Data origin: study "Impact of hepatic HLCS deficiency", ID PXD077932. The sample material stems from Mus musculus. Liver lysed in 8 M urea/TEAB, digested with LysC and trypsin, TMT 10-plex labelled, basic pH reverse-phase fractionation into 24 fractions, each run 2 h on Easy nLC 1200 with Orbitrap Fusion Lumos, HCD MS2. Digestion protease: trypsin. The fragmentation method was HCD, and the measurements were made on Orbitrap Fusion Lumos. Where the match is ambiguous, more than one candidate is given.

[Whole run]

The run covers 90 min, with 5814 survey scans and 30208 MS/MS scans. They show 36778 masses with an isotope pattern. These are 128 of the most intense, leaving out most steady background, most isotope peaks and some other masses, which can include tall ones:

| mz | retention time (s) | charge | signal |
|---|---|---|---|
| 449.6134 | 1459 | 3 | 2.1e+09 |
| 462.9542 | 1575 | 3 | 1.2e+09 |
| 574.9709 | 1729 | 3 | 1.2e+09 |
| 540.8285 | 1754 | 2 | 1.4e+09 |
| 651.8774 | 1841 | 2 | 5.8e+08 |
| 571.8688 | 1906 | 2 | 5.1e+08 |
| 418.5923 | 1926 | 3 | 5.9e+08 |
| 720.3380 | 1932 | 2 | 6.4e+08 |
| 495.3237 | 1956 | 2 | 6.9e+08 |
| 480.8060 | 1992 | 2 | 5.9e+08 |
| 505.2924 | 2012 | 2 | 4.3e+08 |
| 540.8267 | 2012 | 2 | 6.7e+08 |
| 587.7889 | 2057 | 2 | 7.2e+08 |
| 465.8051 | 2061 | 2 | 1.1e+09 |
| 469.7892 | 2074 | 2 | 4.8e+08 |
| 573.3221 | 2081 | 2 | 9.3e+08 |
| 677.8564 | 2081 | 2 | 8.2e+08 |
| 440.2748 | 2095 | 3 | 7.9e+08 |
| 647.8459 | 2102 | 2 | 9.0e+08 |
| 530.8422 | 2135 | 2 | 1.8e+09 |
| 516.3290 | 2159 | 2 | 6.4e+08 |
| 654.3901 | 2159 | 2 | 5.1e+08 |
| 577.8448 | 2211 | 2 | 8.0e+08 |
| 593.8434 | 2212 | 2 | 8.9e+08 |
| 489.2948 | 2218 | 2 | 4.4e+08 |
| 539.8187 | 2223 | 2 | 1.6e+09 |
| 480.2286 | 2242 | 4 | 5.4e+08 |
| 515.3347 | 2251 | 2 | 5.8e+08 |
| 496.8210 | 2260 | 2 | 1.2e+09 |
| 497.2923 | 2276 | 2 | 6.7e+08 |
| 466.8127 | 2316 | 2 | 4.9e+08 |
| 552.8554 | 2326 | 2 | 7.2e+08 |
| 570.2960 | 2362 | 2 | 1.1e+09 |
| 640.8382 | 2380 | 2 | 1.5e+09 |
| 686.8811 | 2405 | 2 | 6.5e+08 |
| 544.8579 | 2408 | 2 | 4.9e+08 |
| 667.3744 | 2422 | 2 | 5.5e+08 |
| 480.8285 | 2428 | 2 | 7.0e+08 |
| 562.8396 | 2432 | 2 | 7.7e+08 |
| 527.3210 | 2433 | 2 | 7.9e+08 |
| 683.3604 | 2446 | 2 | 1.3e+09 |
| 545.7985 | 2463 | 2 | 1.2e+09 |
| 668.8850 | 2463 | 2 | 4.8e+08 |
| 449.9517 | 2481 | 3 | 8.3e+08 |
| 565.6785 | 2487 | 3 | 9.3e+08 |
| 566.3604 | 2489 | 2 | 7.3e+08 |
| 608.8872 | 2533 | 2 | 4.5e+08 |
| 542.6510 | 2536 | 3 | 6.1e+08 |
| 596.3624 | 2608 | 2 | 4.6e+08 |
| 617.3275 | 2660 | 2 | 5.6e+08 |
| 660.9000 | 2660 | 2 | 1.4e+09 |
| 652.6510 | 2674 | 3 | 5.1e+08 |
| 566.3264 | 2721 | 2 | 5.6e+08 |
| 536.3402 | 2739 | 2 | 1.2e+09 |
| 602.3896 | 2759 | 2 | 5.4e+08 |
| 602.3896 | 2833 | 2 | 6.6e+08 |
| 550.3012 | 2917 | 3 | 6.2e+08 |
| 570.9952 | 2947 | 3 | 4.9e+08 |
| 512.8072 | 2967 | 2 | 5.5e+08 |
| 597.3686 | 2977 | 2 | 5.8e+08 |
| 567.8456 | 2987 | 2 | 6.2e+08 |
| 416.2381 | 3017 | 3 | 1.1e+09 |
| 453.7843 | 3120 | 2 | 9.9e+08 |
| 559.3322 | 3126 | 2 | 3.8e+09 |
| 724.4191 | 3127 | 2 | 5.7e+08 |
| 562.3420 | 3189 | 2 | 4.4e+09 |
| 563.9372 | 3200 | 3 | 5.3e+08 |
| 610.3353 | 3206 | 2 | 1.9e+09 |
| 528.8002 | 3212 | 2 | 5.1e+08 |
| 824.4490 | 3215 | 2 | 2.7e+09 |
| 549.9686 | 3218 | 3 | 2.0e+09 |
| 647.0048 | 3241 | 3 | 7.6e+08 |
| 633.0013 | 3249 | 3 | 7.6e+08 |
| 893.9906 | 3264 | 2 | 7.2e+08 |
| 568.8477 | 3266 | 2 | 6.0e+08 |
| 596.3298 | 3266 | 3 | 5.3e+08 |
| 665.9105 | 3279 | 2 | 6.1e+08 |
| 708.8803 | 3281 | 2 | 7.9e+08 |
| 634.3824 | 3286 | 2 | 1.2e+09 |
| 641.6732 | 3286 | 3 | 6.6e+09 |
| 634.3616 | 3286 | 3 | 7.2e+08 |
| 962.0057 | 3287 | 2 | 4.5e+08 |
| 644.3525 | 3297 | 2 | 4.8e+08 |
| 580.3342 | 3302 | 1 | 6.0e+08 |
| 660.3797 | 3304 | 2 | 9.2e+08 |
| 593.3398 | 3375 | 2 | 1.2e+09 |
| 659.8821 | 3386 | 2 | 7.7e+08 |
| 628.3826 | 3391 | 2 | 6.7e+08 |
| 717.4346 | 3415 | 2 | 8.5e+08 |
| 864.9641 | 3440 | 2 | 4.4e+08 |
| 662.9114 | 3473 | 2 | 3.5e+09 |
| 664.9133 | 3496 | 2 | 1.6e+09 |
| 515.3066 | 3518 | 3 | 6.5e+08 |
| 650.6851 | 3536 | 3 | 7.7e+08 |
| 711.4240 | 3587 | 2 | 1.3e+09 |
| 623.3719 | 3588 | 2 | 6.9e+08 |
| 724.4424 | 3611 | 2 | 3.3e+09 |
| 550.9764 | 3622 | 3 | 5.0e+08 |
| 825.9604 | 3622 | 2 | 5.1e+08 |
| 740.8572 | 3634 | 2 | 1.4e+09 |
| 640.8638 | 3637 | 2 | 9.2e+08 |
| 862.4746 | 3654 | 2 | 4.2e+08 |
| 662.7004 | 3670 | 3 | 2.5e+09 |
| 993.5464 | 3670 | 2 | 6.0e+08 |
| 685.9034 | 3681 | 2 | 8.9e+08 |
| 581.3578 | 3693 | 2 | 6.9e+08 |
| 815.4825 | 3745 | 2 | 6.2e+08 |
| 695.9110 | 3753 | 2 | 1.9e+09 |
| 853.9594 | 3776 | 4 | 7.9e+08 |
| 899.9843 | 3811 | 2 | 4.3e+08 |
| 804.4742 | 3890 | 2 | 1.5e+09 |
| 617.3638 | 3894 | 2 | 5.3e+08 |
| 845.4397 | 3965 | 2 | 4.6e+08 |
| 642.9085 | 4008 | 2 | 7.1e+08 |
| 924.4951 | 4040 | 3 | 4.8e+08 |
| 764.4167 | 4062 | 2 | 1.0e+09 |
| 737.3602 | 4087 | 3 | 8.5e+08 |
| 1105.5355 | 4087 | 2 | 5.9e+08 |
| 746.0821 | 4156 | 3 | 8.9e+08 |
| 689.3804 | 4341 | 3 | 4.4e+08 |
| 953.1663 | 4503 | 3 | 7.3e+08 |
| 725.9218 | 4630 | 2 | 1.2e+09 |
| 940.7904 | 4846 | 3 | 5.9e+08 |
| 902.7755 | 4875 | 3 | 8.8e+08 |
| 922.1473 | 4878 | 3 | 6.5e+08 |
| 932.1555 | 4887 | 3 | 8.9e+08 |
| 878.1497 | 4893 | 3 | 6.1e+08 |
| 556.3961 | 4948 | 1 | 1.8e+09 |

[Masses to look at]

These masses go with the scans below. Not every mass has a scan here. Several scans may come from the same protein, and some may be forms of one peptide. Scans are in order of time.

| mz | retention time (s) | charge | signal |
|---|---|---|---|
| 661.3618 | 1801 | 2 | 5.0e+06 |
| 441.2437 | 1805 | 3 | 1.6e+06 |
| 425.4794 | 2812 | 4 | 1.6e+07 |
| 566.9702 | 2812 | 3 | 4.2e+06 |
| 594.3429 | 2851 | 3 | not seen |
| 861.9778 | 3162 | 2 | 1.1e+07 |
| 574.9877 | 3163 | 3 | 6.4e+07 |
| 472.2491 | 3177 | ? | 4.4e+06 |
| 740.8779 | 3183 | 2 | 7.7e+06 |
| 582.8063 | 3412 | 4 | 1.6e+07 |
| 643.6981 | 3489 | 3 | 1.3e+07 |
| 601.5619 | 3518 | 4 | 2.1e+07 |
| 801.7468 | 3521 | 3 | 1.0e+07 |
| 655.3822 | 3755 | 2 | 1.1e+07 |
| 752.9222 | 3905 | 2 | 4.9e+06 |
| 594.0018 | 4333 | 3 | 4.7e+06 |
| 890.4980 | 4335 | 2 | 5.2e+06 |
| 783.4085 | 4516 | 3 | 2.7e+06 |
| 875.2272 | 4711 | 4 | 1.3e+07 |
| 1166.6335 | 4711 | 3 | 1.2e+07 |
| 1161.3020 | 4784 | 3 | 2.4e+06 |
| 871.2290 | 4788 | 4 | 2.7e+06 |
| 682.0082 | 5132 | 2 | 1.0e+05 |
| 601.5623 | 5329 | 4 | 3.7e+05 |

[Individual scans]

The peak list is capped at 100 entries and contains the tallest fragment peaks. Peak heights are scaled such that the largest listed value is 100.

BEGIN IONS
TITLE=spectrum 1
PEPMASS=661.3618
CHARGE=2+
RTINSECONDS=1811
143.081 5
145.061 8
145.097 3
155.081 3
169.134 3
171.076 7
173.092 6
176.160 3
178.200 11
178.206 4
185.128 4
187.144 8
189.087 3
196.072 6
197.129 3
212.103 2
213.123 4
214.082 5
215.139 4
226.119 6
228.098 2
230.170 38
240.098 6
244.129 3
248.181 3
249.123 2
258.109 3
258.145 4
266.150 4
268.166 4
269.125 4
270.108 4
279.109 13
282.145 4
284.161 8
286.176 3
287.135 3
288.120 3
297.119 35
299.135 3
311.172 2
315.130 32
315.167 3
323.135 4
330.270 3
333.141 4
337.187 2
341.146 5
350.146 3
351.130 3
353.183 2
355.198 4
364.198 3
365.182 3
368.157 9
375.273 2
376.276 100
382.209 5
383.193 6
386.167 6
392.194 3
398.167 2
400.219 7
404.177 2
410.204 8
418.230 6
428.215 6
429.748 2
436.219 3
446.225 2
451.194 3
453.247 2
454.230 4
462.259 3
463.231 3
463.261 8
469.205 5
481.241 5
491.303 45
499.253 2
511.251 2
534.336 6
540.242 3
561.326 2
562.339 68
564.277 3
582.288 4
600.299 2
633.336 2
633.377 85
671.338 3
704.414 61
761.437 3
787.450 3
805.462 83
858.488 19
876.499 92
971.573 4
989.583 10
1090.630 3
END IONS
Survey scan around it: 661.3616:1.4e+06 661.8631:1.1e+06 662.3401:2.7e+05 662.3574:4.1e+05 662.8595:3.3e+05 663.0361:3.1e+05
Annotation:
mz,ion
376.276,y1 +K(tmt)
491.303,y2 +D
562.339,y3 +A
633.377,y4 +A
704.414,y5 +A
805.462,y6 +T
876.499,y7 +A
989.583,y8 +I
1090.630,y9 +T
145.061,b2 +GS
333.141,b4 +ST
446.225,b5 +I
787.450,y6-H2O
858.488,y7-H2O
429.748,y7-H2O²⁺
971.573,y8-H2O
214.082,b3-H2O
315.130,b4-H2O
428.215,b5-H2O
499.253,b6-H2O
600.299,b7-H2O
671.338,b8-H2O
418.230,a5
143.081,AA internal
145.097,AT-CO internal
155.081,AT-H2O internal
171.076,ST-H2O internal
173.092,AT internal
185.128,IA internal
187.144,TI-CO internal
189.087,ST internal
197.129,TI-H2O internal
215.139,TI internal
226.119,ATA-H2O internal
244.129,ATA internal
258.109,AAD internal
268.166,TIA-H2O internal
286.176,TIA internal
315.167,ATAA internal
230.170,whole tag
Peptide call: GSSTIATAAADK(tmt)
Posterior probability: 99%

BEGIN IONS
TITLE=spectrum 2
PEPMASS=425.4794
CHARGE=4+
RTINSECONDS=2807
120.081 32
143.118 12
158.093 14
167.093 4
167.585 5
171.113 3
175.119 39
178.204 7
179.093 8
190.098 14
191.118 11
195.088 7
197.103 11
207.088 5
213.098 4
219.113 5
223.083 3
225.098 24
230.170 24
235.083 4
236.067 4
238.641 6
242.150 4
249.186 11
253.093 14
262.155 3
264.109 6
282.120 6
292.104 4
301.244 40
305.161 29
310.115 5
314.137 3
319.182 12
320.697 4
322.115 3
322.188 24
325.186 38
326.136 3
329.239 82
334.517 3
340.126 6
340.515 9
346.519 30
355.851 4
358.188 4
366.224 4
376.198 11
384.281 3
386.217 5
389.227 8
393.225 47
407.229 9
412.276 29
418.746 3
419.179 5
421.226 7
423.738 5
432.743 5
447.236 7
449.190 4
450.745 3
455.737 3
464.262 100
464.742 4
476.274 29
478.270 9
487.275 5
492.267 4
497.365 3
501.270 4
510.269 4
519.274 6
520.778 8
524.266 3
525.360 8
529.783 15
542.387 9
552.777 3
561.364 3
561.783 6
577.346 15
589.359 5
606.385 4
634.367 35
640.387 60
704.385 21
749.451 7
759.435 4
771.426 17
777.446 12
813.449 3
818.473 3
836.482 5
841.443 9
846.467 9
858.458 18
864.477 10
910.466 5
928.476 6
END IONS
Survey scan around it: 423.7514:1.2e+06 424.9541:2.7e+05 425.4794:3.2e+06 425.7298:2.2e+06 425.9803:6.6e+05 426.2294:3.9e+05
Annotation:
mz,ion
175.119,y1 +R
322.188,y2 +F
393.225,y3 +A
464.262,y4 +A
577.346,y5 +L
634.367,y6 +G
771.426,y7 +H
386.217,y7²⁺
858.458,y8 +S
329.239,b1 +(tmt)-V
476.274,b2 +M(ox)
589.359,b3 +L
704.385,b4 +D
841.443,b5 +H
421.226,b5²⁺
928.476,b6 +S
464.742,b6²⁺
355.851,b7³⁺ +H
561.783,b8²⁺ +G
158.093,y1-NH3
305.161,y2-NH3
376.198,y3-NH3
447.236,y4-NH3
412.276,b2-CH4SO
525.360,b3-CH4SO
640.387,b4-CH4SO
777.446,b5-CH4SO
864.477,b6-CH4SO
910.466,b6-H2O
455.737,b6-H2O²⁺
524.266,b7-H2O²⁺
552.777,b8-H2O²⁺
301.244,a1
561.364,a3
813.449,a5
143.118,GL-CO internal
167.093,HG-CO internal
171.113,GL internal
191.118,AF-CO internal
195.088,HG internal
197.103,HS-CO internal
207.088,HS-H2O internal
219.113,AF internal
225.098,HS internal
242.150,GLA internal
253.093,DH internal
264.109,SHG-H2O internal
282.120,SHG internal
322.115,DHS-H2O internal
340.126,DHS internal
419.179,HSHG internal
120.081,immonium F
230.170,whole tag
Peptide call: (tmt)-VM(ox)LDHSHGLAAFR
Posterior probability: 99%

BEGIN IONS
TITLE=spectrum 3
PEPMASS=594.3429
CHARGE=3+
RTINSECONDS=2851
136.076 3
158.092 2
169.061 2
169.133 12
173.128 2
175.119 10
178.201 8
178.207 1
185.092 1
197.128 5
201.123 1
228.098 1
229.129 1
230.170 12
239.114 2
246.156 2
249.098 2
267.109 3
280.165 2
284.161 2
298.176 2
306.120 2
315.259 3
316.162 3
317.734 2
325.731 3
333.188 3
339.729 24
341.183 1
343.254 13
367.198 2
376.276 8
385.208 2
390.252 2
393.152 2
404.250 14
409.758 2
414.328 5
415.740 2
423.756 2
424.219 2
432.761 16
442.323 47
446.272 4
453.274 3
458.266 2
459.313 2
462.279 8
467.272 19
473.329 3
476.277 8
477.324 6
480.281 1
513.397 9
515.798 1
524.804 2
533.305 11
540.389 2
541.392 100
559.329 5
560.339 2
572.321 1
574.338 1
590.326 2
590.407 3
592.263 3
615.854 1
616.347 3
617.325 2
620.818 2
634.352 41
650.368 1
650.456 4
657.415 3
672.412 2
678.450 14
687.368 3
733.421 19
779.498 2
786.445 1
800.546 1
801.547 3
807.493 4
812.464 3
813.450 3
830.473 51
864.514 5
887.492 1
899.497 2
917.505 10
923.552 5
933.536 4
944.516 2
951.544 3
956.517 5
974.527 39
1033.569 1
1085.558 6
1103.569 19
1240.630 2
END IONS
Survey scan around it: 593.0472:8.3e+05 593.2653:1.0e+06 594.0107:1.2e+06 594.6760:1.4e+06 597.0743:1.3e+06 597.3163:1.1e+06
Annotation:
mz,ion
175.119,y1 +R
246.156,y2 +A
333.188,y3 +S
446.272,y4 +I
533.305,y5 +S
634.352,y6 +T
733.421,y7 +V
830.473,y8 +P
415.740,y8²⁺
917.505,y9 +S
974.527,y10 +G
1103.569,y11 +E
1240.630,y12 +H
620.818,y12²⁺
343.254,b1 +(tmt)-L
442.323,b2 +V
541.392,b3 +V
678.450,b4 +H
339.729,b4²⁺
807.493,b5 +E
404.250,b5²⁺
864.514,b6 +G
432.761,b6²⁺
951.544,b7 +S
476.277,b7²⁺
524.804,b8²⁺ +P
574.338,b9²⁺ +V
158.092,y1-NH3
229.129,y2-NH3
316.162,y3-NH3
616.347,y6-H2O
617.325,y6-NH3
812.464,y8-H2O
813.450,y8-NH3
899.497,y9-H2O
956.517,y10-H2O
1085.558,y11-H2O
423.756,b6-H2O²⁺
933.536,b7-H2O
467.272,b7-H2O²⁺
515.798,b8-H2O²⁺
615.854,b10-H2O²⁺
315.259,a1
414.328,a2
513.397,a3
650.456,a4
779.498,a5
923.552,a7
169.133,PV-CO internal
173.128,VT-CO internal
185.092,SP internal
197.128,PV internal
201.123,VT internal
239.114,HE-CO internal
249.098,HE-H2O internal
267.109,HE internal
280.165,PVT-H2O internal
284.161,SPV internal
298.176,PVT internal
341.183,GSPV internal
385.208,SPVT internal
230.170,whole tag
Peptide call: (tmt)-LVVHEGSPVTSISAR
Posterior probability: 99%

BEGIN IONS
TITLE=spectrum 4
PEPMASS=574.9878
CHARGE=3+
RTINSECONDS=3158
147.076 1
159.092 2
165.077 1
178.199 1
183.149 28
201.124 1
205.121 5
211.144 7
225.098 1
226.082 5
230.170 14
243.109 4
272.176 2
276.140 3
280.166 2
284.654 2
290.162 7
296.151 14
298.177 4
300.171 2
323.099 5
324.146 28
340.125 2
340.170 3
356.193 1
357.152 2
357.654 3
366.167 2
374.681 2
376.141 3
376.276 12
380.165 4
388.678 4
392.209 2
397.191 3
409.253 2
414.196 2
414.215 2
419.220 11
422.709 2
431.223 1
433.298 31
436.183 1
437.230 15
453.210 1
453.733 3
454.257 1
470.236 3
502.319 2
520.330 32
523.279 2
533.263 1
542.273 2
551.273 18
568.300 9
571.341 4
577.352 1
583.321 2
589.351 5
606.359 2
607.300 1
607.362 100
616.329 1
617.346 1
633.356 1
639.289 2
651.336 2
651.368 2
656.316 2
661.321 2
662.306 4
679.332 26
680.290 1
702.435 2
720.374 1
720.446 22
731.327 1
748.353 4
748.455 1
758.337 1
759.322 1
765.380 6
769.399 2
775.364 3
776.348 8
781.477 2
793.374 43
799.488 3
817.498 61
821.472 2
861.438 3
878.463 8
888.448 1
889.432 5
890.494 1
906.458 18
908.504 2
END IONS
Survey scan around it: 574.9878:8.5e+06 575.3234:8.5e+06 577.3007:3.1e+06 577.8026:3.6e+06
Annotation:
mz,ion
376.276,y1 +K(tmt)
433.298,y2 +G
520.330,y3 +S
607.362,y4 +S
720.446,y5 +I
817.498,y6 +P
409.253,y6²⁺
324.146,b2 +HW
437.230,b3 +L
551.273,b4 +N
276.140,b4²⁺
679.332,b5 +Q
340.170,b5²⁺
793.374,b6 +N
397.191,b6²⁺
906.458,b7 +L
453.733,b7²⁺
502.319,y3-H2O
589.351,y4-H2O
702.435,y5-H2O
799.488,y6-H2O
419.220,b3-H2O
533.263,b4-H2O
661.321,b5-H2O
662.306,b5-NH3
775.364,b6-H2O
776.348,b6-NH3
388.678,b6-NH3²⁺
888.448,b7-H2O
889.432,b7-NH3
296.151,a2
523.279,a4
651.336,a5
765.380,a6
878.463,a7
183.149,LP-CO internal
201.124,IS internal
211.144,LP internal
243.109,NQ internal
272.176,WL-CO internal
280.166,PIS-H2O internal
298.177,PIS internal
300.171,WL internal
356.193,LNQ internal
357.152,NQN internal
414.215,WLN internal
470.236,LNQN internal
542.273,WLNQ internal
159.092,immonium W
230.170,whole tag
Peptide call: HWLNQNLPISSGK(tmt)
Posterior probability: 99%

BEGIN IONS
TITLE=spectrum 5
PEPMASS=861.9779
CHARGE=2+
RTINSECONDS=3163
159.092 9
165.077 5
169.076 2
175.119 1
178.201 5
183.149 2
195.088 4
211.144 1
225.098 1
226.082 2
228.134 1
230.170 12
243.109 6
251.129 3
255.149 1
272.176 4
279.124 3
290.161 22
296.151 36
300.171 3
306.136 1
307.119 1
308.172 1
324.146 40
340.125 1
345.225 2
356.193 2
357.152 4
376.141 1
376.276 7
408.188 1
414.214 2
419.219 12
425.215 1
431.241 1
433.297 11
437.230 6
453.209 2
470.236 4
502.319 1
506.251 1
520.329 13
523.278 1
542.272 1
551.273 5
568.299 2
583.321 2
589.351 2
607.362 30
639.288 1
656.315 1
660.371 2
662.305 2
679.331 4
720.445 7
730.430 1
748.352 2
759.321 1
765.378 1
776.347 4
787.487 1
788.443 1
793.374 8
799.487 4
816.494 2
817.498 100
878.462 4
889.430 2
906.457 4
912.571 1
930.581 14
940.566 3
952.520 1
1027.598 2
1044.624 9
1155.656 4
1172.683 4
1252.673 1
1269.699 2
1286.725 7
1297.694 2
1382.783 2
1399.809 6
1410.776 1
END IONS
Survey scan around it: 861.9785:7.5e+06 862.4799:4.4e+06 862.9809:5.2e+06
The same neutral mass as scan 4, in a different charge state and at about the same time. Shared peaks include scan 4's b6, b7, y1, y2, y3, y4, y5 and y6.
Annotation:
mz,ion
376.276,y1 +K(tmt)
433.297,y2 +G
520.329,y3 +S
607.362,y4 +S
720.445,y5 +I
817.498,y6 +P
930.581,y7 +L
1044.624,y8 +N
1172.683,y9 +Q
1286.725,y10 +N
1399.809,y11 +L
324.146,b2 +HW
437.230,b3 +L
551.273,b4 +N
679.331,b5 +Q
793.374,b6 +N
906.457,b7 +L
502.319,y3-H2O
589.351,y4-H2O
799.487,y6-H2O
912.571,y7-H2O
1027.598,y8-NH3
1155.656,y9-NH3
1269.699,y10-NH3
1382.783,y11-NH3
306.136,b2-H2O
419.219,b3-H2O
662.305,b5-NH3
776.347,b6-NH3
889.430,b7-NH3
296.151,a2
523.278,a4
765.378,a6
878.462,a7
183.149,LP-CO internal
211.144,LP internal
228.134,LN internal
243.109,NQ internal
272.176,WL-CO internal
300.171,WL internal
356.193,LNQ internal
357.152,NQN internal
414.214,WLN internal
470.236,LNQN internal
542.272,WLNQ internal
159.092,immonium W
230.170,whole tag
Peptide call: HWLNQNLPISSGK(tmt)
Posterior probability: 99%

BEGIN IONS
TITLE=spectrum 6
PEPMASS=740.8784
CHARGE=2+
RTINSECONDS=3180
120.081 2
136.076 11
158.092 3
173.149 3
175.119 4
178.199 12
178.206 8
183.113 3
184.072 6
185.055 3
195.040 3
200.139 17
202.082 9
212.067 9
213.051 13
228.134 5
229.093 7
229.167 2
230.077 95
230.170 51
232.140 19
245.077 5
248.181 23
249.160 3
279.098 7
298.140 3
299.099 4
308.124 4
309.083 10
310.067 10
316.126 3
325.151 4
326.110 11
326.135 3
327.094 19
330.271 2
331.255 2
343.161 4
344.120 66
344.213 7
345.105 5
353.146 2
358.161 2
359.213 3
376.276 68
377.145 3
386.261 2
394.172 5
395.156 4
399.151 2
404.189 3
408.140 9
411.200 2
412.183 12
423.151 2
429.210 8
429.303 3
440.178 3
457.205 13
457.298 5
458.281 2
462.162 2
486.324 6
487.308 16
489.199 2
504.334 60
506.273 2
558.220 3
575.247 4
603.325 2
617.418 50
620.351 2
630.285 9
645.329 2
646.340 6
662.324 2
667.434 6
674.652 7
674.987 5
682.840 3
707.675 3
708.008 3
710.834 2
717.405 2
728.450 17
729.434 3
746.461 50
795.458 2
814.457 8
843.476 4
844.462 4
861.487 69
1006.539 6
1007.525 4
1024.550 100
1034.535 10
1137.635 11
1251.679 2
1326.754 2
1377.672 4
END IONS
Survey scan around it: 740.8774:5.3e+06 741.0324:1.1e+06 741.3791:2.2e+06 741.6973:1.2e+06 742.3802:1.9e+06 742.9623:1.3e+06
Annotation:
mz,ion
376.276,y1 +K(tmt)
504.334,y2 +Q
617.418,y3 +L
746.461,y4 +E
861.487,y5 +D
1024.550,y6 +Y
1137.635,y7 +I
1251.679,y8 +N
230.077,b2 +ND
344.120,b3 +N
457.205,b4 +I
486.324,y2-H2O
487.308,y2-NH3
728.450,y4-H2O
729.434,y4-NH3
843.476,y5-H2O
844.462,y5-NH3
1006.539,y6-H2O
1007.525,y6-NH3
212.067,b2-H2O
213.051,b2-NH3
326.110,b3-H2O
327.094,b3-NH3
440.178,b4-NH3
202.082,a2
316.126,a3
429.210,a4
200.139,NI-CO internal
228.134,NI internal
245.077,DE internal
279.098,YD internal
343.161,DNI internal
358.161,DEL internal
408.140,YDE internal
136.076,immonium Y
230.170,whole tag
Peptide call: NDNIYDELQK(tmt)
Posterior probability: 99%

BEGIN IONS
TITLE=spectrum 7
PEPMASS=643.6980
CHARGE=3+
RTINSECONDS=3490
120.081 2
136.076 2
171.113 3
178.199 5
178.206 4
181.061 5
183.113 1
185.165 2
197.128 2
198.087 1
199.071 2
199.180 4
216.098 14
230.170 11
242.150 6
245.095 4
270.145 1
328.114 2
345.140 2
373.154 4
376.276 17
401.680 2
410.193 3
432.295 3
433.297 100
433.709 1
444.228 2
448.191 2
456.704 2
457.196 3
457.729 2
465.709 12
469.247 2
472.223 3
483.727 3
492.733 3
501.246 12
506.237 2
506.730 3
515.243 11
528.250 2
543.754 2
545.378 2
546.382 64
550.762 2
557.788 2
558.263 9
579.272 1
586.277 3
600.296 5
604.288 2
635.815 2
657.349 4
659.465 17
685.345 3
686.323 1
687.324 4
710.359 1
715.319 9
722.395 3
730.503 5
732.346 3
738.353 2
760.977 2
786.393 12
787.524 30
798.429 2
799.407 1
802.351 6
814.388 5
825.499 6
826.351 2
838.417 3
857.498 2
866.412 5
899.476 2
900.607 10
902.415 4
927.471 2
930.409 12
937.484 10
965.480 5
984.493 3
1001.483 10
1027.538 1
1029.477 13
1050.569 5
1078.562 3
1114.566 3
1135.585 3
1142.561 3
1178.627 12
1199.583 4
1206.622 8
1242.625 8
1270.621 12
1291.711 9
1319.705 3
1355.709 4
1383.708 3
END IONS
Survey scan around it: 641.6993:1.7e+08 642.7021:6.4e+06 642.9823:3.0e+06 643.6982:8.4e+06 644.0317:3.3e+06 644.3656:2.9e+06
Annotation:
mz,ion
376.276,y1 +K(tmt)
433.297,y2 +G
546.382,y3 +I
659.465,y4 +L
730.503,y5 +A
787.524,y6 +G
900.607,y7 +I
857.498,y14²⁺
216.098,b2 +SQ
345.140,b3 +E
558.263,b5 +GR
802.351,b7 +PM(ox)
401.680,b7²⁺
930.409,b8 +Q
465.709,b8²⁺
1029.477,b9 +V
515.243,b9²⁺
1142.561,b10 +I
1199.583,b11 +G
600.296,b11²⁺
1270.621,b12 +A
635.815,b12²⁺
1383.708,b13 +L
825.499,y14-CH4SO²⁺
198.087,b2-H2O
199.071,b2-NH3
328.114,b3-NH3
738.353,b7-CH4SO
866.412,b8-CH4SO
456.704,b8-H2O²⁺
457.196,b8-NH3²⁺
965.480,b9-CH4SO
506.237,b9-H2O²⁺
506.730,b9-NH3²⁺
1078.562,b10-CH4SO
1135.585,b11-CH4SO
1206.622,b12-CH4SO
1319.705,b13-CH4SO
902.415,a8
1001.483,a9
1114.566,a10
1242.625,a12
1355.709,a13
171.113,IG internal
242.150,IGA internal
245.095,PM(ox) internal
373.154,PM(ox)Q internal
472.223,PM(ox)QV internal
230.170,whole tag
Peptide call: SQEGRPM(ox)QVIGALIGK(tmt)
Posterior probability: 95%

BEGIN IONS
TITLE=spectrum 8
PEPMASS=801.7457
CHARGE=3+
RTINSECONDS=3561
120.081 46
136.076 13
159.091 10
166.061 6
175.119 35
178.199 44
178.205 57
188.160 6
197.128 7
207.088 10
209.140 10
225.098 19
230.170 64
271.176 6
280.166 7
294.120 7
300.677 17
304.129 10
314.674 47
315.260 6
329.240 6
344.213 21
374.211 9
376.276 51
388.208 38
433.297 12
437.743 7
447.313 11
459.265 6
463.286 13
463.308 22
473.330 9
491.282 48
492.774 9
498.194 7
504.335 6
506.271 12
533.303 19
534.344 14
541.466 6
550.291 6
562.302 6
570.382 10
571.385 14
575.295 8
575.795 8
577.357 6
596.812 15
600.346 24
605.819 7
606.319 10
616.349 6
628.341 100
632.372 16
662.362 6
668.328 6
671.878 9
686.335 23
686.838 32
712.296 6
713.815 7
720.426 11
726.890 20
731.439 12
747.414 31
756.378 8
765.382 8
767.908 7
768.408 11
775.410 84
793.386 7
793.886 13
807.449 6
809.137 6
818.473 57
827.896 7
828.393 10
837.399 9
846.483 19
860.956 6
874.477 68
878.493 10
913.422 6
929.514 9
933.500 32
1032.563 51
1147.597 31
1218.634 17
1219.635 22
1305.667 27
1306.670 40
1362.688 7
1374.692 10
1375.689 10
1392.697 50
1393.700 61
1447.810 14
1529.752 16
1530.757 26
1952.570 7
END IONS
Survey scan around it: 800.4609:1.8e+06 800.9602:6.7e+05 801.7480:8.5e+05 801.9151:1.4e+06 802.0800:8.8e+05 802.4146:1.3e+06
Annotation:
mz,ion
175.119,y1 +R
533.303,y5
632.372,y6 +V
731.439,y7 +V
818.473,y8 +S
933.500,y9 +D
1032.563,y10 +V
1147.597,y11 +D
1218.634,y12 +A
1305.667,y13 +S
1392.697,y14 +S
1529.752,y15 +H
765.382,y15²⁺
344.213,b1 +(tmt)-N
491.282,b2 +F
628.341,b3 +H
314.674,b3²⁺
775.410,b4 +F
388.208,b4²⁺
874.477,b5 +V
437.743,b5²⁺
506.271,b6²⁺ +H
686.335,b10²⁺
793.386,b12²⁺ +VD
271.176,y2-NH3
1374.692,y14-H2O
756.378,y15-H2O²⁺
827.896,b13-H2O²⁺
828.393,b13-NH3²⁺
463.286,a2
600.346,a3
747.414,a4
846.483,a5
207.088,HS-H2O internal
225.098,HS internal
120.081,immonium F
230.170,whole tag
686.838,b10²⁺+i
1219.635,y12+i
1306.670,y13+i
1375.689,y14-H2O+i
1393.700,y14+i
1530.757,y15+i
Peptide call: (tmt)-NFHFVHSSADVDSVVSGTLR
Posterior probability: 99%

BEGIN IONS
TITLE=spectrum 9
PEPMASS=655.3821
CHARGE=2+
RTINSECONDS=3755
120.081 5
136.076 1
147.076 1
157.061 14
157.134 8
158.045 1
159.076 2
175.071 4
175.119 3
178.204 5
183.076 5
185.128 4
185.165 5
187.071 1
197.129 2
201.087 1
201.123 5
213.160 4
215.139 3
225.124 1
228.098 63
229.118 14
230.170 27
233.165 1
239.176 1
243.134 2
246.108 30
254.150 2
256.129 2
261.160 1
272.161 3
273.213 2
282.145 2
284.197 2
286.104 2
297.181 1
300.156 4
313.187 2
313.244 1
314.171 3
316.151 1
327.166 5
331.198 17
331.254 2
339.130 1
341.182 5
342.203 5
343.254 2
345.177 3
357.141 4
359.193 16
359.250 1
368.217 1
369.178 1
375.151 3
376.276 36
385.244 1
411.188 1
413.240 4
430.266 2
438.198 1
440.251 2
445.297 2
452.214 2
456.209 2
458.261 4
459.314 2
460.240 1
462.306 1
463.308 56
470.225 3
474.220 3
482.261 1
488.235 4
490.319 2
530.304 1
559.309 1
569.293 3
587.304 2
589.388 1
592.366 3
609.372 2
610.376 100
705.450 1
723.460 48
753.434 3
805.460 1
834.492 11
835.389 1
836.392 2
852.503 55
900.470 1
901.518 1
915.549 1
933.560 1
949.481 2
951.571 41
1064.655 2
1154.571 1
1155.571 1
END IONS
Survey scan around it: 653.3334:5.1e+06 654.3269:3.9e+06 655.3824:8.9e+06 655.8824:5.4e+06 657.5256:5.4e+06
Annotation:
mz,ion
376.276,y1 +K(tmt)
463.308,y2 +S
610.376,y3 +F
723.460,y4 +I
852.503,y5 +E
951.571,y6 +V
1064.655,y7 +I
175.071,b2 +SS
246.108,b3 +A
359.193,b4 +I
458.261,b5 +V
587.304,b6 +E
359.250,y1-NH3
445.297,y2-H2O
592.366,y3-H2O
705.450,y4-H2O
834.492,y5-H2O
933.560,y6-H2O
157.061,b2-H2O
228.098,b3-H2O
341.182,b4-H2O
440.251,b5-H2O
569.293,b6-H2O
147.076,a2
331.198,a4
430.266,a5
559.309,a6
157.134,AI-CO internal
159.076,SA internal
185.128,AI internal
185.165,IV-CO internal
201.123,VE-CO internal
213.160,IV internal
215.139,EI-CO internal
225.124,EI-H2O internal
229.118,VE internal
233.165,IF-CO internal
243.134,EI internal
254.150,SAI-H2O internal
261.160,IF internal
272.161,SAI internal
284.197,AIV internal
342.203,IVE internal
413.240,AIVE internal
120.081,immonium F
230.170,whole tag
Peptide call: SSAIVEIFSK(tmt)
Posterior probability: 99%

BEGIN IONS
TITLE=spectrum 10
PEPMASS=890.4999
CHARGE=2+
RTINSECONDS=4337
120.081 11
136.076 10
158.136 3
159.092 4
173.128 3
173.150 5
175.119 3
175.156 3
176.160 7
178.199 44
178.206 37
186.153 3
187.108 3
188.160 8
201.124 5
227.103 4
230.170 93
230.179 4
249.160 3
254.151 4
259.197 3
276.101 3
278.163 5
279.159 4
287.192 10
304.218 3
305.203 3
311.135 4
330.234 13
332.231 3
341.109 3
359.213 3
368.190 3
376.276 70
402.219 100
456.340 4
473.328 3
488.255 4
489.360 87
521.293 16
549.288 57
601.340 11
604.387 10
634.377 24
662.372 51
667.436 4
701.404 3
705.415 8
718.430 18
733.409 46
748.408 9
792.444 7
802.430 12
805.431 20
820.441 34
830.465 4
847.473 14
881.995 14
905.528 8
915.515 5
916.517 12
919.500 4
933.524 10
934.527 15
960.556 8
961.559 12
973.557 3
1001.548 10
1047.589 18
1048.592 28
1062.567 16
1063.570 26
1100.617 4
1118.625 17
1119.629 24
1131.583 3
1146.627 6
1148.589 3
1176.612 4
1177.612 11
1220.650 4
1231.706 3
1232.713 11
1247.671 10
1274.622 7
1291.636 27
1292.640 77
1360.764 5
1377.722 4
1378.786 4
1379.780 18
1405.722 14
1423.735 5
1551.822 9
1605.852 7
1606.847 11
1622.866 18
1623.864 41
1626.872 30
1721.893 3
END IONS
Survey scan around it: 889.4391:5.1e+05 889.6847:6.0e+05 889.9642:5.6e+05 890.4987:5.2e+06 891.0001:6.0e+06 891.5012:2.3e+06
Annotation:
mz,ion
376.276,y1 +K(tmt)
489.360,y2 +I
604.387,y3 +D
718.430,y4 +N
847.473,y5 +E
960.556,y6 +L
1047.589,y7 +S
1118.625,y8 +A
1231.706,y9 +L
1378.786,y10 +F
287.192,b1 +(tmt)-G
402.219,b2 +D
549.288,b3 +F
662.372,b4 +L
733.409,b5 +A
820.441,b6 +S
933.524,b7 +L
1062.567,b8 +E
1176.612,b9 +N
1291.636,b10 +D
701.404,y4-NH3
1100.617,y8-H2O
1360.764,y10-H2O
802.430,b6-H2O
915.515,b7-H2O
1274.622,b10-NH3
259.197,a1
521.293,a3
634.377,a4
705.415,a5
792.444,a6
905.528,a7
173.128,SL-CO internal
201.124,SL internal
120.081,immonium F
230.170,whole tag
Peptide call: (tmt)-GDFLASLENDIK(tmt)
Posterior probability: 99%

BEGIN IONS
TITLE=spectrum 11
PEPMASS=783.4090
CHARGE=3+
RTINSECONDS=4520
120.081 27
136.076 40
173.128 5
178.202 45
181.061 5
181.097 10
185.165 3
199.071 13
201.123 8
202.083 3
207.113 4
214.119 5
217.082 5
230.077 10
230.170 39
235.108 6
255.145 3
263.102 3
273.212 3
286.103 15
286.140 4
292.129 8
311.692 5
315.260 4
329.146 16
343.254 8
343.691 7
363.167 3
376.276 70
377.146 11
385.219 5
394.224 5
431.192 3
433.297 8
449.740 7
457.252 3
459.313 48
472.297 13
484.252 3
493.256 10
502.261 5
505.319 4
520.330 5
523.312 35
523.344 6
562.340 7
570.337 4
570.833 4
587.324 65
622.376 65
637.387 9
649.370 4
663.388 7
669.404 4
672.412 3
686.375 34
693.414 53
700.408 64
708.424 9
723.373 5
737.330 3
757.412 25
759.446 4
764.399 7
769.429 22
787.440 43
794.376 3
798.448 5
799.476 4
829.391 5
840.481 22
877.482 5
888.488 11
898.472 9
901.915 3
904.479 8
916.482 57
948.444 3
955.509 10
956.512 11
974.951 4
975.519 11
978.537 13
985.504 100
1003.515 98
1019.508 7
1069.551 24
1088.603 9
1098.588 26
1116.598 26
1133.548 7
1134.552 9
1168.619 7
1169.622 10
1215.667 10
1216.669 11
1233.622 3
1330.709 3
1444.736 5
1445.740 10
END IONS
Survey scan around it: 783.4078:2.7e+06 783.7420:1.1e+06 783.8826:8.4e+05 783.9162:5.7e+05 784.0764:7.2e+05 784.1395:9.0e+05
Annotation:
mz,ion
376.276,y1 +K(tmt)
523.312,y2 +M(ox)
686.375,y3 +Y
343.691,y3²⁺
757.412,y4 +A
904.479,y5 +F
1019.508,y6 +D
1133.548,y7 +N
343.254,b1 +(tmt)-L
472.297,b2 +E
587.324,b3 +D
700.408,b4 +L
787.440,b5 +S
916.482,b6 +E
1003.515,b7 +S
1116.598,b8 +I
1215.667,b9 +V
1444.736,b11 +ND
459.313,y2-CH4SO
622.376,y3-CH4SO
311.692,y3-CH4SO²⁺
693.414,y4-CH4SO
840.481,y5-CH4SO
955.509,y6-CH4SO
1069.551,y7-CH4SO
1168.619,y8-CH4SO
769.429,b5-H2O
898.472,b6-H2O
985.504,b7-H2O
1098.588,b8-H2O
315.260,a1
672.412,a4
759.446,a5
888.488,a6
975.519,a7
1088.603,a8
173.128,LS-CO internal
199.071,SE-H2O internal
201.123,LS internal
202.083,ND-CO internal
207.113,AY-CO internal
214.119,VN internal
217.082,SE internal
230.077,ND internal
235.108,AY internal
263.102,DF internal
329.146,VND internal
377.146,NDF internal
120.081,immonium F
136.076,immonium Y
230.170,whole tag
956.512,y6-CH4SO+i
1134.552,y7+i
1169.622,y8-CH4SO+i
1216.669,b9+i
Peptide call: (tmt)-LEDLSESIVNDFAYM(ox)K(tmt)
Posterior probability: 99%

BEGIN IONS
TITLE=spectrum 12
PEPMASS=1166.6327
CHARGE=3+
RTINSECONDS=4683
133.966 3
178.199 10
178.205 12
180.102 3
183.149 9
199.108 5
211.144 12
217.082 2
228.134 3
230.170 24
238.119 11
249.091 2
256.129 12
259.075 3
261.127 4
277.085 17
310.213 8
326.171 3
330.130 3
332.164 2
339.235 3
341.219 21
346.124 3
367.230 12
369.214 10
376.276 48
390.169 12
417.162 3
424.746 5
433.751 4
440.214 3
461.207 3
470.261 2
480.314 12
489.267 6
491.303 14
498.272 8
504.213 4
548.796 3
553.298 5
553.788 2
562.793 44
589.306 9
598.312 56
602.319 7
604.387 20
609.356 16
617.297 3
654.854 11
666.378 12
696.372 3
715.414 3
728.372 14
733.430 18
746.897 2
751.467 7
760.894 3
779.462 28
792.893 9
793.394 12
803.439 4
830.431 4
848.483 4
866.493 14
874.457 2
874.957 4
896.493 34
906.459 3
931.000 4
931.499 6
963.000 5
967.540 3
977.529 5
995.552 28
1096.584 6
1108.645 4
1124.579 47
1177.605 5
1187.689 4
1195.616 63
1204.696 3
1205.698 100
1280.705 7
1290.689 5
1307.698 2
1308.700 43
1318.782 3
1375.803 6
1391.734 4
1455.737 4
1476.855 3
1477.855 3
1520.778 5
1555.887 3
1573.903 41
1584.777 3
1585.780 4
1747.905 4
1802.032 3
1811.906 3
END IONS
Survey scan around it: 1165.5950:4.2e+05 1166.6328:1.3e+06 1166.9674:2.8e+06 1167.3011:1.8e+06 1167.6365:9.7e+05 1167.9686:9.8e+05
Annotation:
mz,ion
376.276,y1 +K(tmt)
491.303,y2 +D
604.387,y3 +L
733.430,y4 +E
896.493,y5 +Y
1108.645,y7 +IV
1205.698,y8 +P
1318.782,y9 +I
1375.803,y10 +G
1476.855,y11 +T
1573.903,y12 +P
367.230,b1 +(tmt)-H
480.314,b2 +L
609.356,b3 +E
666.378,b4 +G
779.462,b5 +L
866.493,b6 +S
433.751,b6²⁺
498.272,b7²⁺ +E
1124.579,b8 +E
562.793,b8²⁺
1195.616,b9 +A
598.312,b9²⁺
1308.700,b10 +I
654.854,b10²⁺
1455.737,b11 +M(ox)
728.372,b11²⁺
1584.777,b12 +E
792.893,b12²⁺
1811.906,b14 +LN
906.459,b14²⁺
963.000,b15²⁺ +L
715.414,y4-H2O
1187.689,y8-H2O
1555.887,y12-H2O
1307.698,y21-H2O²⁺
848.483,b6-H2O
424.746,b6-H2O²⁺
977.529,b7-H2O
489.267,b7-H2O²⁺
553.788,b8-H2O²⁺
1177.605,b9-H2O
589.306,b9-H2O²⁺
1290.689,b10-H2O
1391.734,b11-CH4SO
1520.778,b12-CH4SO
1747.905,b14-CH4SO
339.235,a1
751.467,a5
1096.584,a8
1280.705,a10
183.149,LP-CO internal
199.108,PT internal
211.144,LP internal
217.082,SE internal
228.134,LN internal
238.119,PTG-H2O internal
249.091,M(ox)E-CO internal
256.129,PTG internal
259.075,M(ox)E-H2O internal
261.127,IM(ox) internal
277.085,M(ox)E internal
310.213,PIV internal
330.130,EEA internal
332.164,AIM(ox) internal
341.219,LNL internal
346.124,SEE internal
369.214,LPTG internal
390.169,IM(ox)E internal
417.162,SEEA internal
461.207,EAIM(ox) internal
470.261,ELNL internal
504.213,M(ox)ELN internal
602.319,PIVYE internal
230.170,whole tag
793.394,b12²⁺+i
1477.855,y11+i
1585.780,b12+i
Peptide call: (tmt)-HLEGLSEEAIM(ox)ELNLPTGIPIVYELDK(tmt)
Posterior probability: 99%

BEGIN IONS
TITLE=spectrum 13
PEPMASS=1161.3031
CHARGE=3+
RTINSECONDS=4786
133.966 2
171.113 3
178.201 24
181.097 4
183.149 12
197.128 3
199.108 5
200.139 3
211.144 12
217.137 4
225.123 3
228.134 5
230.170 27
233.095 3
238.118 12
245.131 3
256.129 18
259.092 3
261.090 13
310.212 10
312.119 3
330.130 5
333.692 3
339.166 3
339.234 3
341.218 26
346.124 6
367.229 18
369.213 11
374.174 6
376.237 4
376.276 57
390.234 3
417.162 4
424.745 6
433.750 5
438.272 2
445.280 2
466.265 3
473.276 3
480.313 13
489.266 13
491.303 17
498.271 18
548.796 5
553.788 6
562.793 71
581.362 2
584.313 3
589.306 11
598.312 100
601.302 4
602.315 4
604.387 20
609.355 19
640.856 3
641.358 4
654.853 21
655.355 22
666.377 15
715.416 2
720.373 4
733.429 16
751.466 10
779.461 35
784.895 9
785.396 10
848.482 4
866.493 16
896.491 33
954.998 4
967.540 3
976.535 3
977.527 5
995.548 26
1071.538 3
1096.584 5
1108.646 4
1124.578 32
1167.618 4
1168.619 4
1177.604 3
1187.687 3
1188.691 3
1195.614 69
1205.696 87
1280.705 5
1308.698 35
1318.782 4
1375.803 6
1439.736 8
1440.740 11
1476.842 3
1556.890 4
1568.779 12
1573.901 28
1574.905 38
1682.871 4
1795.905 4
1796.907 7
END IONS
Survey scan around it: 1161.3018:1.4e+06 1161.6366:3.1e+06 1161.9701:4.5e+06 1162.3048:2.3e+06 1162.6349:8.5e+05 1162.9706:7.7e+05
Against scan 12, the neutral mass is about 15.99 Da lighter. Recurring here: that scan's y4, y5, y7, y8, y9, y10, y11 and y12. Moved by the same mass, divided by the ion's charge: that scan's b11 to 1439.736, b11²⁺ to 720.373, b12 to 1568.779, b12²⁺ to 784.895, b14 to 1795.905.
Annotation:
mz,ion
376.276,y1 +K(tmt)
491.303,y2 +D
604.387,y3 +L
733.429,y4 +E
896.491,y5 +Y
1108.646,y7 +IV
1205.696,y8 +P
1318.782,y9 +I
1375.803,y10 +G
1476.842,y11 +T
1573.901,y12 +P
367.229,b1 +(tmt)-H
480.313,b2 +L
609.355,b3 +E
666.377,b4 +G
333.692,b4²⁺
779.461,b5 +L
390.234,b5²⁺
866.493,b6 +S
433.750,b6²⁺
498.271,b7²⁺ +E
1124.578,b8 +E
562.793,b8²⁺
1195.614,b9 +A
598.312,b9²⁺
1308.698,b10 +I
654.853,b10²⁺
1439.736,b11 +M
720.373,b11²⁺
1568.779,b12 +E
784.895,b12²⁺
1795.905,b14 +LN
954.998,b15²⁺ +L
715.416,y4-H2O
1187.687,y8-H2O
1556.890,y12-NH3
848.482,b6-H2O
424.745,b6-H2O²⁺
977.527,b7-H2O
489.266,b7-H2O²⁺
553.788,b8-H2O²⁺
1177.604,b9-H2O
589.306,b9-H2O²⁺
339.234,a1
581.362,a3
751.466,a5
1096.584,a8
1167.618,a9
1280.705,a10
171.113,GL internal
181.097,PT-H2O internal
183.149,LP-CO internal
199.108,PT internal
200.139,LN-CO internal
211.144,LP internal
217.137,IM-CO internal
228.134,LN internal
233.095,ME-CO internal
238.118,PTG-H2O internal
245.131,IM internal
256.129,PTG internal
259.092,EE internal
261.090,ME internal
310.212,PIV internal
312.119,EEA-H2O internal
330.130,EEA internal
341.218,LNL internal
346.124,SEE internal
369.213,LPTG internal
374.174,IME internal
417.162,SEEA internal
438.272,LNLP internal
466.265,PTGIP internal
473.276,PIVY internal
602.315,PIVYE internal
230.170,whole tag
655.355,b10²⁺+i
785.396,b12²⁺+i
1168.619,a9+i
1188.691,y8-H2O+i
1440.740,b11+i
1574.905,y12+i
1796.907,b14+i
Peptide call: (tmt)-HLEGLSEEAIMELNLPTGIPIVYELDK(tmt)
Posterior probability: 99%

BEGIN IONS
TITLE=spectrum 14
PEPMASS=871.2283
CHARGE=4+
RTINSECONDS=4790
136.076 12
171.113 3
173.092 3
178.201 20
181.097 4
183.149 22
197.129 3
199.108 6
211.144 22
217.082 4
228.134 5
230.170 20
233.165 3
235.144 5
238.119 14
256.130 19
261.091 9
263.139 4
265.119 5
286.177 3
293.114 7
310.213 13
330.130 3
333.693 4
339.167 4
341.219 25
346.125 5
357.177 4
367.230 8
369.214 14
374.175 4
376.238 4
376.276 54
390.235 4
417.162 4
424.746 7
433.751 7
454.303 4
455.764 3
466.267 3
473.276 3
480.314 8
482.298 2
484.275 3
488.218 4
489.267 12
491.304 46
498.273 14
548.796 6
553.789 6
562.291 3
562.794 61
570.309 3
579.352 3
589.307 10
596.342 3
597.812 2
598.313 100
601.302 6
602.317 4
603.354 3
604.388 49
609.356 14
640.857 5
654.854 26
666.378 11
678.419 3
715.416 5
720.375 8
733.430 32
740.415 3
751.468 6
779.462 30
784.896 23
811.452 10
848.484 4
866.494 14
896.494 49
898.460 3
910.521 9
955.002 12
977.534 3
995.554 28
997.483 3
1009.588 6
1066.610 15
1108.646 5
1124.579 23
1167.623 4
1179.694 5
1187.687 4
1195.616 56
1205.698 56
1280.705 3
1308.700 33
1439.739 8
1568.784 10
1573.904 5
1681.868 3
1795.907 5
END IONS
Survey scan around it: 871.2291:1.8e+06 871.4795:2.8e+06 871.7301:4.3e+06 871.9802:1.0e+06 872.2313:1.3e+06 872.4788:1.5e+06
The same neutral mass as scan 13, in a different charge state and at about the same time. The peaks in common include scan 13's y1, y2, y3, y4, y5, y7, y8 and y12.
Annotation:
mz,ion
376.276,y1 +K(tmt)
491.304,y2 +D
604.388,y3 +L
733.430,y4 +E
896.494,y5 +Y
1108.646,y7 +IV
1205.698,y8 +P
603.354,y8²⁺
1573.904,y12
367.230,b1 +(tmt)-H
480.314,b2 +L
609.356,b3 +E
666.378,b4 +G
333.693,b4²⁺
779.462,b5 +L
390.235,b5²⁺
866.494,b6 +S
433.751,b6²⁺
498.273,b7²⁺ +E
1124.579,b8 +E
562.794,b8²⁺
1195.616,b9 +A
598.313,b9²⁺
1308.700,b10 +I
654.854,b10²⁺
1439.739,b11 +M
720.375,b11²⁺
1568.784,b12 +E
784.896,b12²⁺
1681.868,b13 +L
1795.907,b14 +N
898.460,b14²⁺
955.002,b15²⁺ +L
715.416,y4-H2O
1187.687,y8-H2O
848.484,b6-H2O
424.746,b6-H2O²⁺
977.534,b7-H2O
489.267,b7-H2O²⁺
553.789,b8-H2O²⁺
589.307,b9-H2O²⁺
751.468,a5
1167.623,a9
1280.705,a10
171.113,GL internal
181.097,PT-H2O internal
183.149,LP-CO internal
199.108,PT internal
211.144,LP internal
217.082,SE internal
228.134,LN internal
235.144,VY-CO internal
238.119,PTG-H2O internal
256.130,PTG internal
261.091,ME internal
263.139,VY internal
265.119,YE-CO internal
293.114,YE internal
310.213,PIV internal
330.130,EEA internal
339.167,ELN-H2O internal
341.219,LNL internal
346.125,SEE internal
357.177,ELN internal
369.214,LPTG internal
374.175,IME internal
417.162,SEEA internal
466.267,PTGIP internal
473.276,PIVY internal
488.218,MELN internal
579.352,PTGIPI internal
602.317,PIVYE internal
136.076,immonium Y
230.170,whole tag
Peptide call: (tmt)-HLEGLSEEAIMELNLPTGIPIVYELDK(tmt)
Posterior probability: 99%

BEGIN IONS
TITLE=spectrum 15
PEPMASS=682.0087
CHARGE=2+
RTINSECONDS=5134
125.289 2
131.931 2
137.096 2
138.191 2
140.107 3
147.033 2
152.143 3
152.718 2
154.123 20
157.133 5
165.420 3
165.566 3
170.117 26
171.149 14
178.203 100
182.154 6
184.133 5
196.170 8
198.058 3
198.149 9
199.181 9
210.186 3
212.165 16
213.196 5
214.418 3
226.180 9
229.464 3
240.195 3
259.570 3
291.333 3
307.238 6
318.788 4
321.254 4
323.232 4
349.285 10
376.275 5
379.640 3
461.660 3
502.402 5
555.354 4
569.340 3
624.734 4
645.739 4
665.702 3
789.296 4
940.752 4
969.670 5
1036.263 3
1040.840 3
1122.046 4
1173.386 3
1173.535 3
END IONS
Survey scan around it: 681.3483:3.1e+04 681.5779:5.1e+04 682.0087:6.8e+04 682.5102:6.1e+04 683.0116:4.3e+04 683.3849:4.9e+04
Annotation: -
Peptide call: no reliable match

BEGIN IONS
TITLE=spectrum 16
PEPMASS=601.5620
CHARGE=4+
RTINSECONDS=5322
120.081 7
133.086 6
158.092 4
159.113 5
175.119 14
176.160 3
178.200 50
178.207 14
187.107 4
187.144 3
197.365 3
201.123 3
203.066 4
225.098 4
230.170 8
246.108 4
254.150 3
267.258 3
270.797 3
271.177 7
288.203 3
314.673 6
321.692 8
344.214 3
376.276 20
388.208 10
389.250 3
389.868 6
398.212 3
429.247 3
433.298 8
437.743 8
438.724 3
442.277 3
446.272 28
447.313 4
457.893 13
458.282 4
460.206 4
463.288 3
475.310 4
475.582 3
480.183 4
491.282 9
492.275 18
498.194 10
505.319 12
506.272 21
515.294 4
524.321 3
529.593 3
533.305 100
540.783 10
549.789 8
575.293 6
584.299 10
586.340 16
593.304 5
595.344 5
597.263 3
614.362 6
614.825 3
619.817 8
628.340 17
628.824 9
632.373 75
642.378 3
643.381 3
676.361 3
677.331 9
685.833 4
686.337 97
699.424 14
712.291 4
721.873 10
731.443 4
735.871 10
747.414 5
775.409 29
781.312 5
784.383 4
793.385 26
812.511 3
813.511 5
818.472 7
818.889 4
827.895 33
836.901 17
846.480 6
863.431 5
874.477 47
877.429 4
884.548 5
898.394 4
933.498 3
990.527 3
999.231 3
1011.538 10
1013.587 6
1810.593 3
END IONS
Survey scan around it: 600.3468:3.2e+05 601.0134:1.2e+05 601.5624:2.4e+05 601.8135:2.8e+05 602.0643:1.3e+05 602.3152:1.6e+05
The same neutral mass as scan 8, in a different charge state, but 29 min later. Recurring here: scan 8's b10²⁺, b12²⁺, y1, y5, y6, y7, y8 and y9.
Annotation:
mz,ion
175.119,y1 +R
288.203,y2 +L
389.250,y3 +T
446.272,y4 +G
533.305,y5 +S
632.373,y6 +V
731.443,y7 +V
818.472,y8 +S
933.498,y9 +D
344.214,b1 +(tmt)-N
491.282,b2 +F
628.340,b3 +H
314.673,b3²⁺
775.409,b4 +F
388.208,b4²⁺
874.477,b5 +V
437.743,b5²⁺
1011.538,b6 +H
506.272,b6²⁺
549.789,b7²⁺ +S
593.304,b8²⁺ +S
628.824,b9²⁺ +A
686.337,b10²⁺ +D
457.893,b10³⁺
735.871,b11²⁺ +V
793.385,b12²⁺ +D
836.901,b13²⁺ +S
158.092,y1-NH3
271.177,y2-NH3
429.247,y4-NH3
515.294,y5-H2O
614.362,y6-H2O
540.783,b7-H2O²⁺
584.299,b8-H2O²⁺
619.817,b9-H2O²⁺
677.331,b10-H2O²⁺
784.383,b12-H2O²⁺
827.895,b13-H2O²⁺
877.429,b14-H2O²⁺
463.288,a2
747.414,a4
846.480,a5
159.113,SV-CO internal
187.107,SV internal
203.066,DS internal
225.098,HS internal
246.108,SSA internal
120.081,immonium F
230.170,whole tag
Peptide call: (tmt)-NFHFVHSSADVDSVVSGTLR
Posterior probability: 99%

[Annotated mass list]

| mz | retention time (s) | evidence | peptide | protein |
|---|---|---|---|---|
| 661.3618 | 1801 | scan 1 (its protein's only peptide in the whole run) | GSSTIATAAADK(tmt) | Cse1l (rests on one peptide) |
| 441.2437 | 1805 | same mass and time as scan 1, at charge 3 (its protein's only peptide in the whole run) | GSSTIATAAADK(tmt) | Cse1l (rests on one peptide) |
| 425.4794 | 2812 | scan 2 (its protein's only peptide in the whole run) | (tmt)-VM(ox)LDHSHGLAAFR | Ggact (rests on one peptide) |
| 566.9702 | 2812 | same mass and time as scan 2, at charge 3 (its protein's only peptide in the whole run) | (tmt)-VM(ox)LDHSHGLAAFR | Ggact (rests on one peptide) |
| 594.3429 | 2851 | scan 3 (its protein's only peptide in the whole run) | (tmt)-LVVHEGSPVTSISAR | Wdr13 (rests on one peptide) |
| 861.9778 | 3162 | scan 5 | HWLNQNLPISSGK(tmt) | Mpst |
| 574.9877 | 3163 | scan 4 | HWLNQNLPISSGK(tmt) | Mpst |
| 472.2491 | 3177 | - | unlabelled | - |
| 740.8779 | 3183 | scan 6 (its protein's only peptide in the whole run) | NDNIYDELQK(tmt) | Fhit (rests on one peptide) |
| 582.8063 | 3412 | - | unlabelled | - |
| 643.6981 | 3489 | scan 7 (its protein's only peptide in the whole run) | SQEGRPM(ox)QVIGALIGK(tmt) | Cops6 (rests on one peptide) |
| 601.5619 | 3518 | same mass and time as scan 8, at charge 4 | (tmt)-NFHFVHSSADVDSVVSGTLR | Aldh4a1 |
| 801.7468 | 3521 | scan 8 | (tmt)-NFHFVHSSADVDSVVSGTLR | Aldh4a1 |
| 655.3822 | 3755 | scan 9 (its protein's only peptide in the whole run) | SSAIVEIFSK(tmt) | Lima1 (rests on one peptide) |
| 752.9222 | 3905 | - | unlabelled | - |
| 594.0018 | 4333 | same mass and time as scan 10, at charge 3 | (tmt)-GDFLASLENDIK(tmt) | Nsf |
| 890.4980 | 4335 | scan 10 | (tmt)-GDFLASLENDIK(tmt) | Nsf |
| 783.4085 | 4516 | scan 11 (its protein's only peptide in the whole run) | (tmt)-LEDLSESIVNDFAYM(ox)K(tmt) | Tmed10 (rests on one peptide) |
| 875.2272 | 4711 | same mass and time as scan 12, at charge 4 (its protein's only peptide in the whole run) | (tmt)-HLEGLSEEAIM(ox)ELNLPTGIPIVYELDK(tmt) | Pgam1 (rests on one peptide) |
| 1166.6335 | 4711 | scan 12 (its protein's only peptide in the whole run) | (tmt)-HLEGLSEEAIM(ox)ELNLPTGIPIVYELDK(tmt) | Pgam1 (rests on one peptide) |
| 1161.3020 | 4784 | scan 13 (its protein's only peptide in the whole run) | (tmt)-HLEGLSEEAIMELNLPTGIPIVYELDK(tmt) | Pgam1 (rests on one peptide) |
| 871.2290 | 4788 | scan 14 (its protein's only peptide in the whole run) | (tmt)-HLEGLSEEAIMELNLPTGIPIVYELDK(tmt) | Pgam1 (rests on one peptide) |
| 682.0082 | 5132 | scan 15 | unlabelled | - |
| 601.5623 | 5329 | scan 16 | (tmt)-NFHFVHSSADVDSVVSGTLR | Aldh4a1 |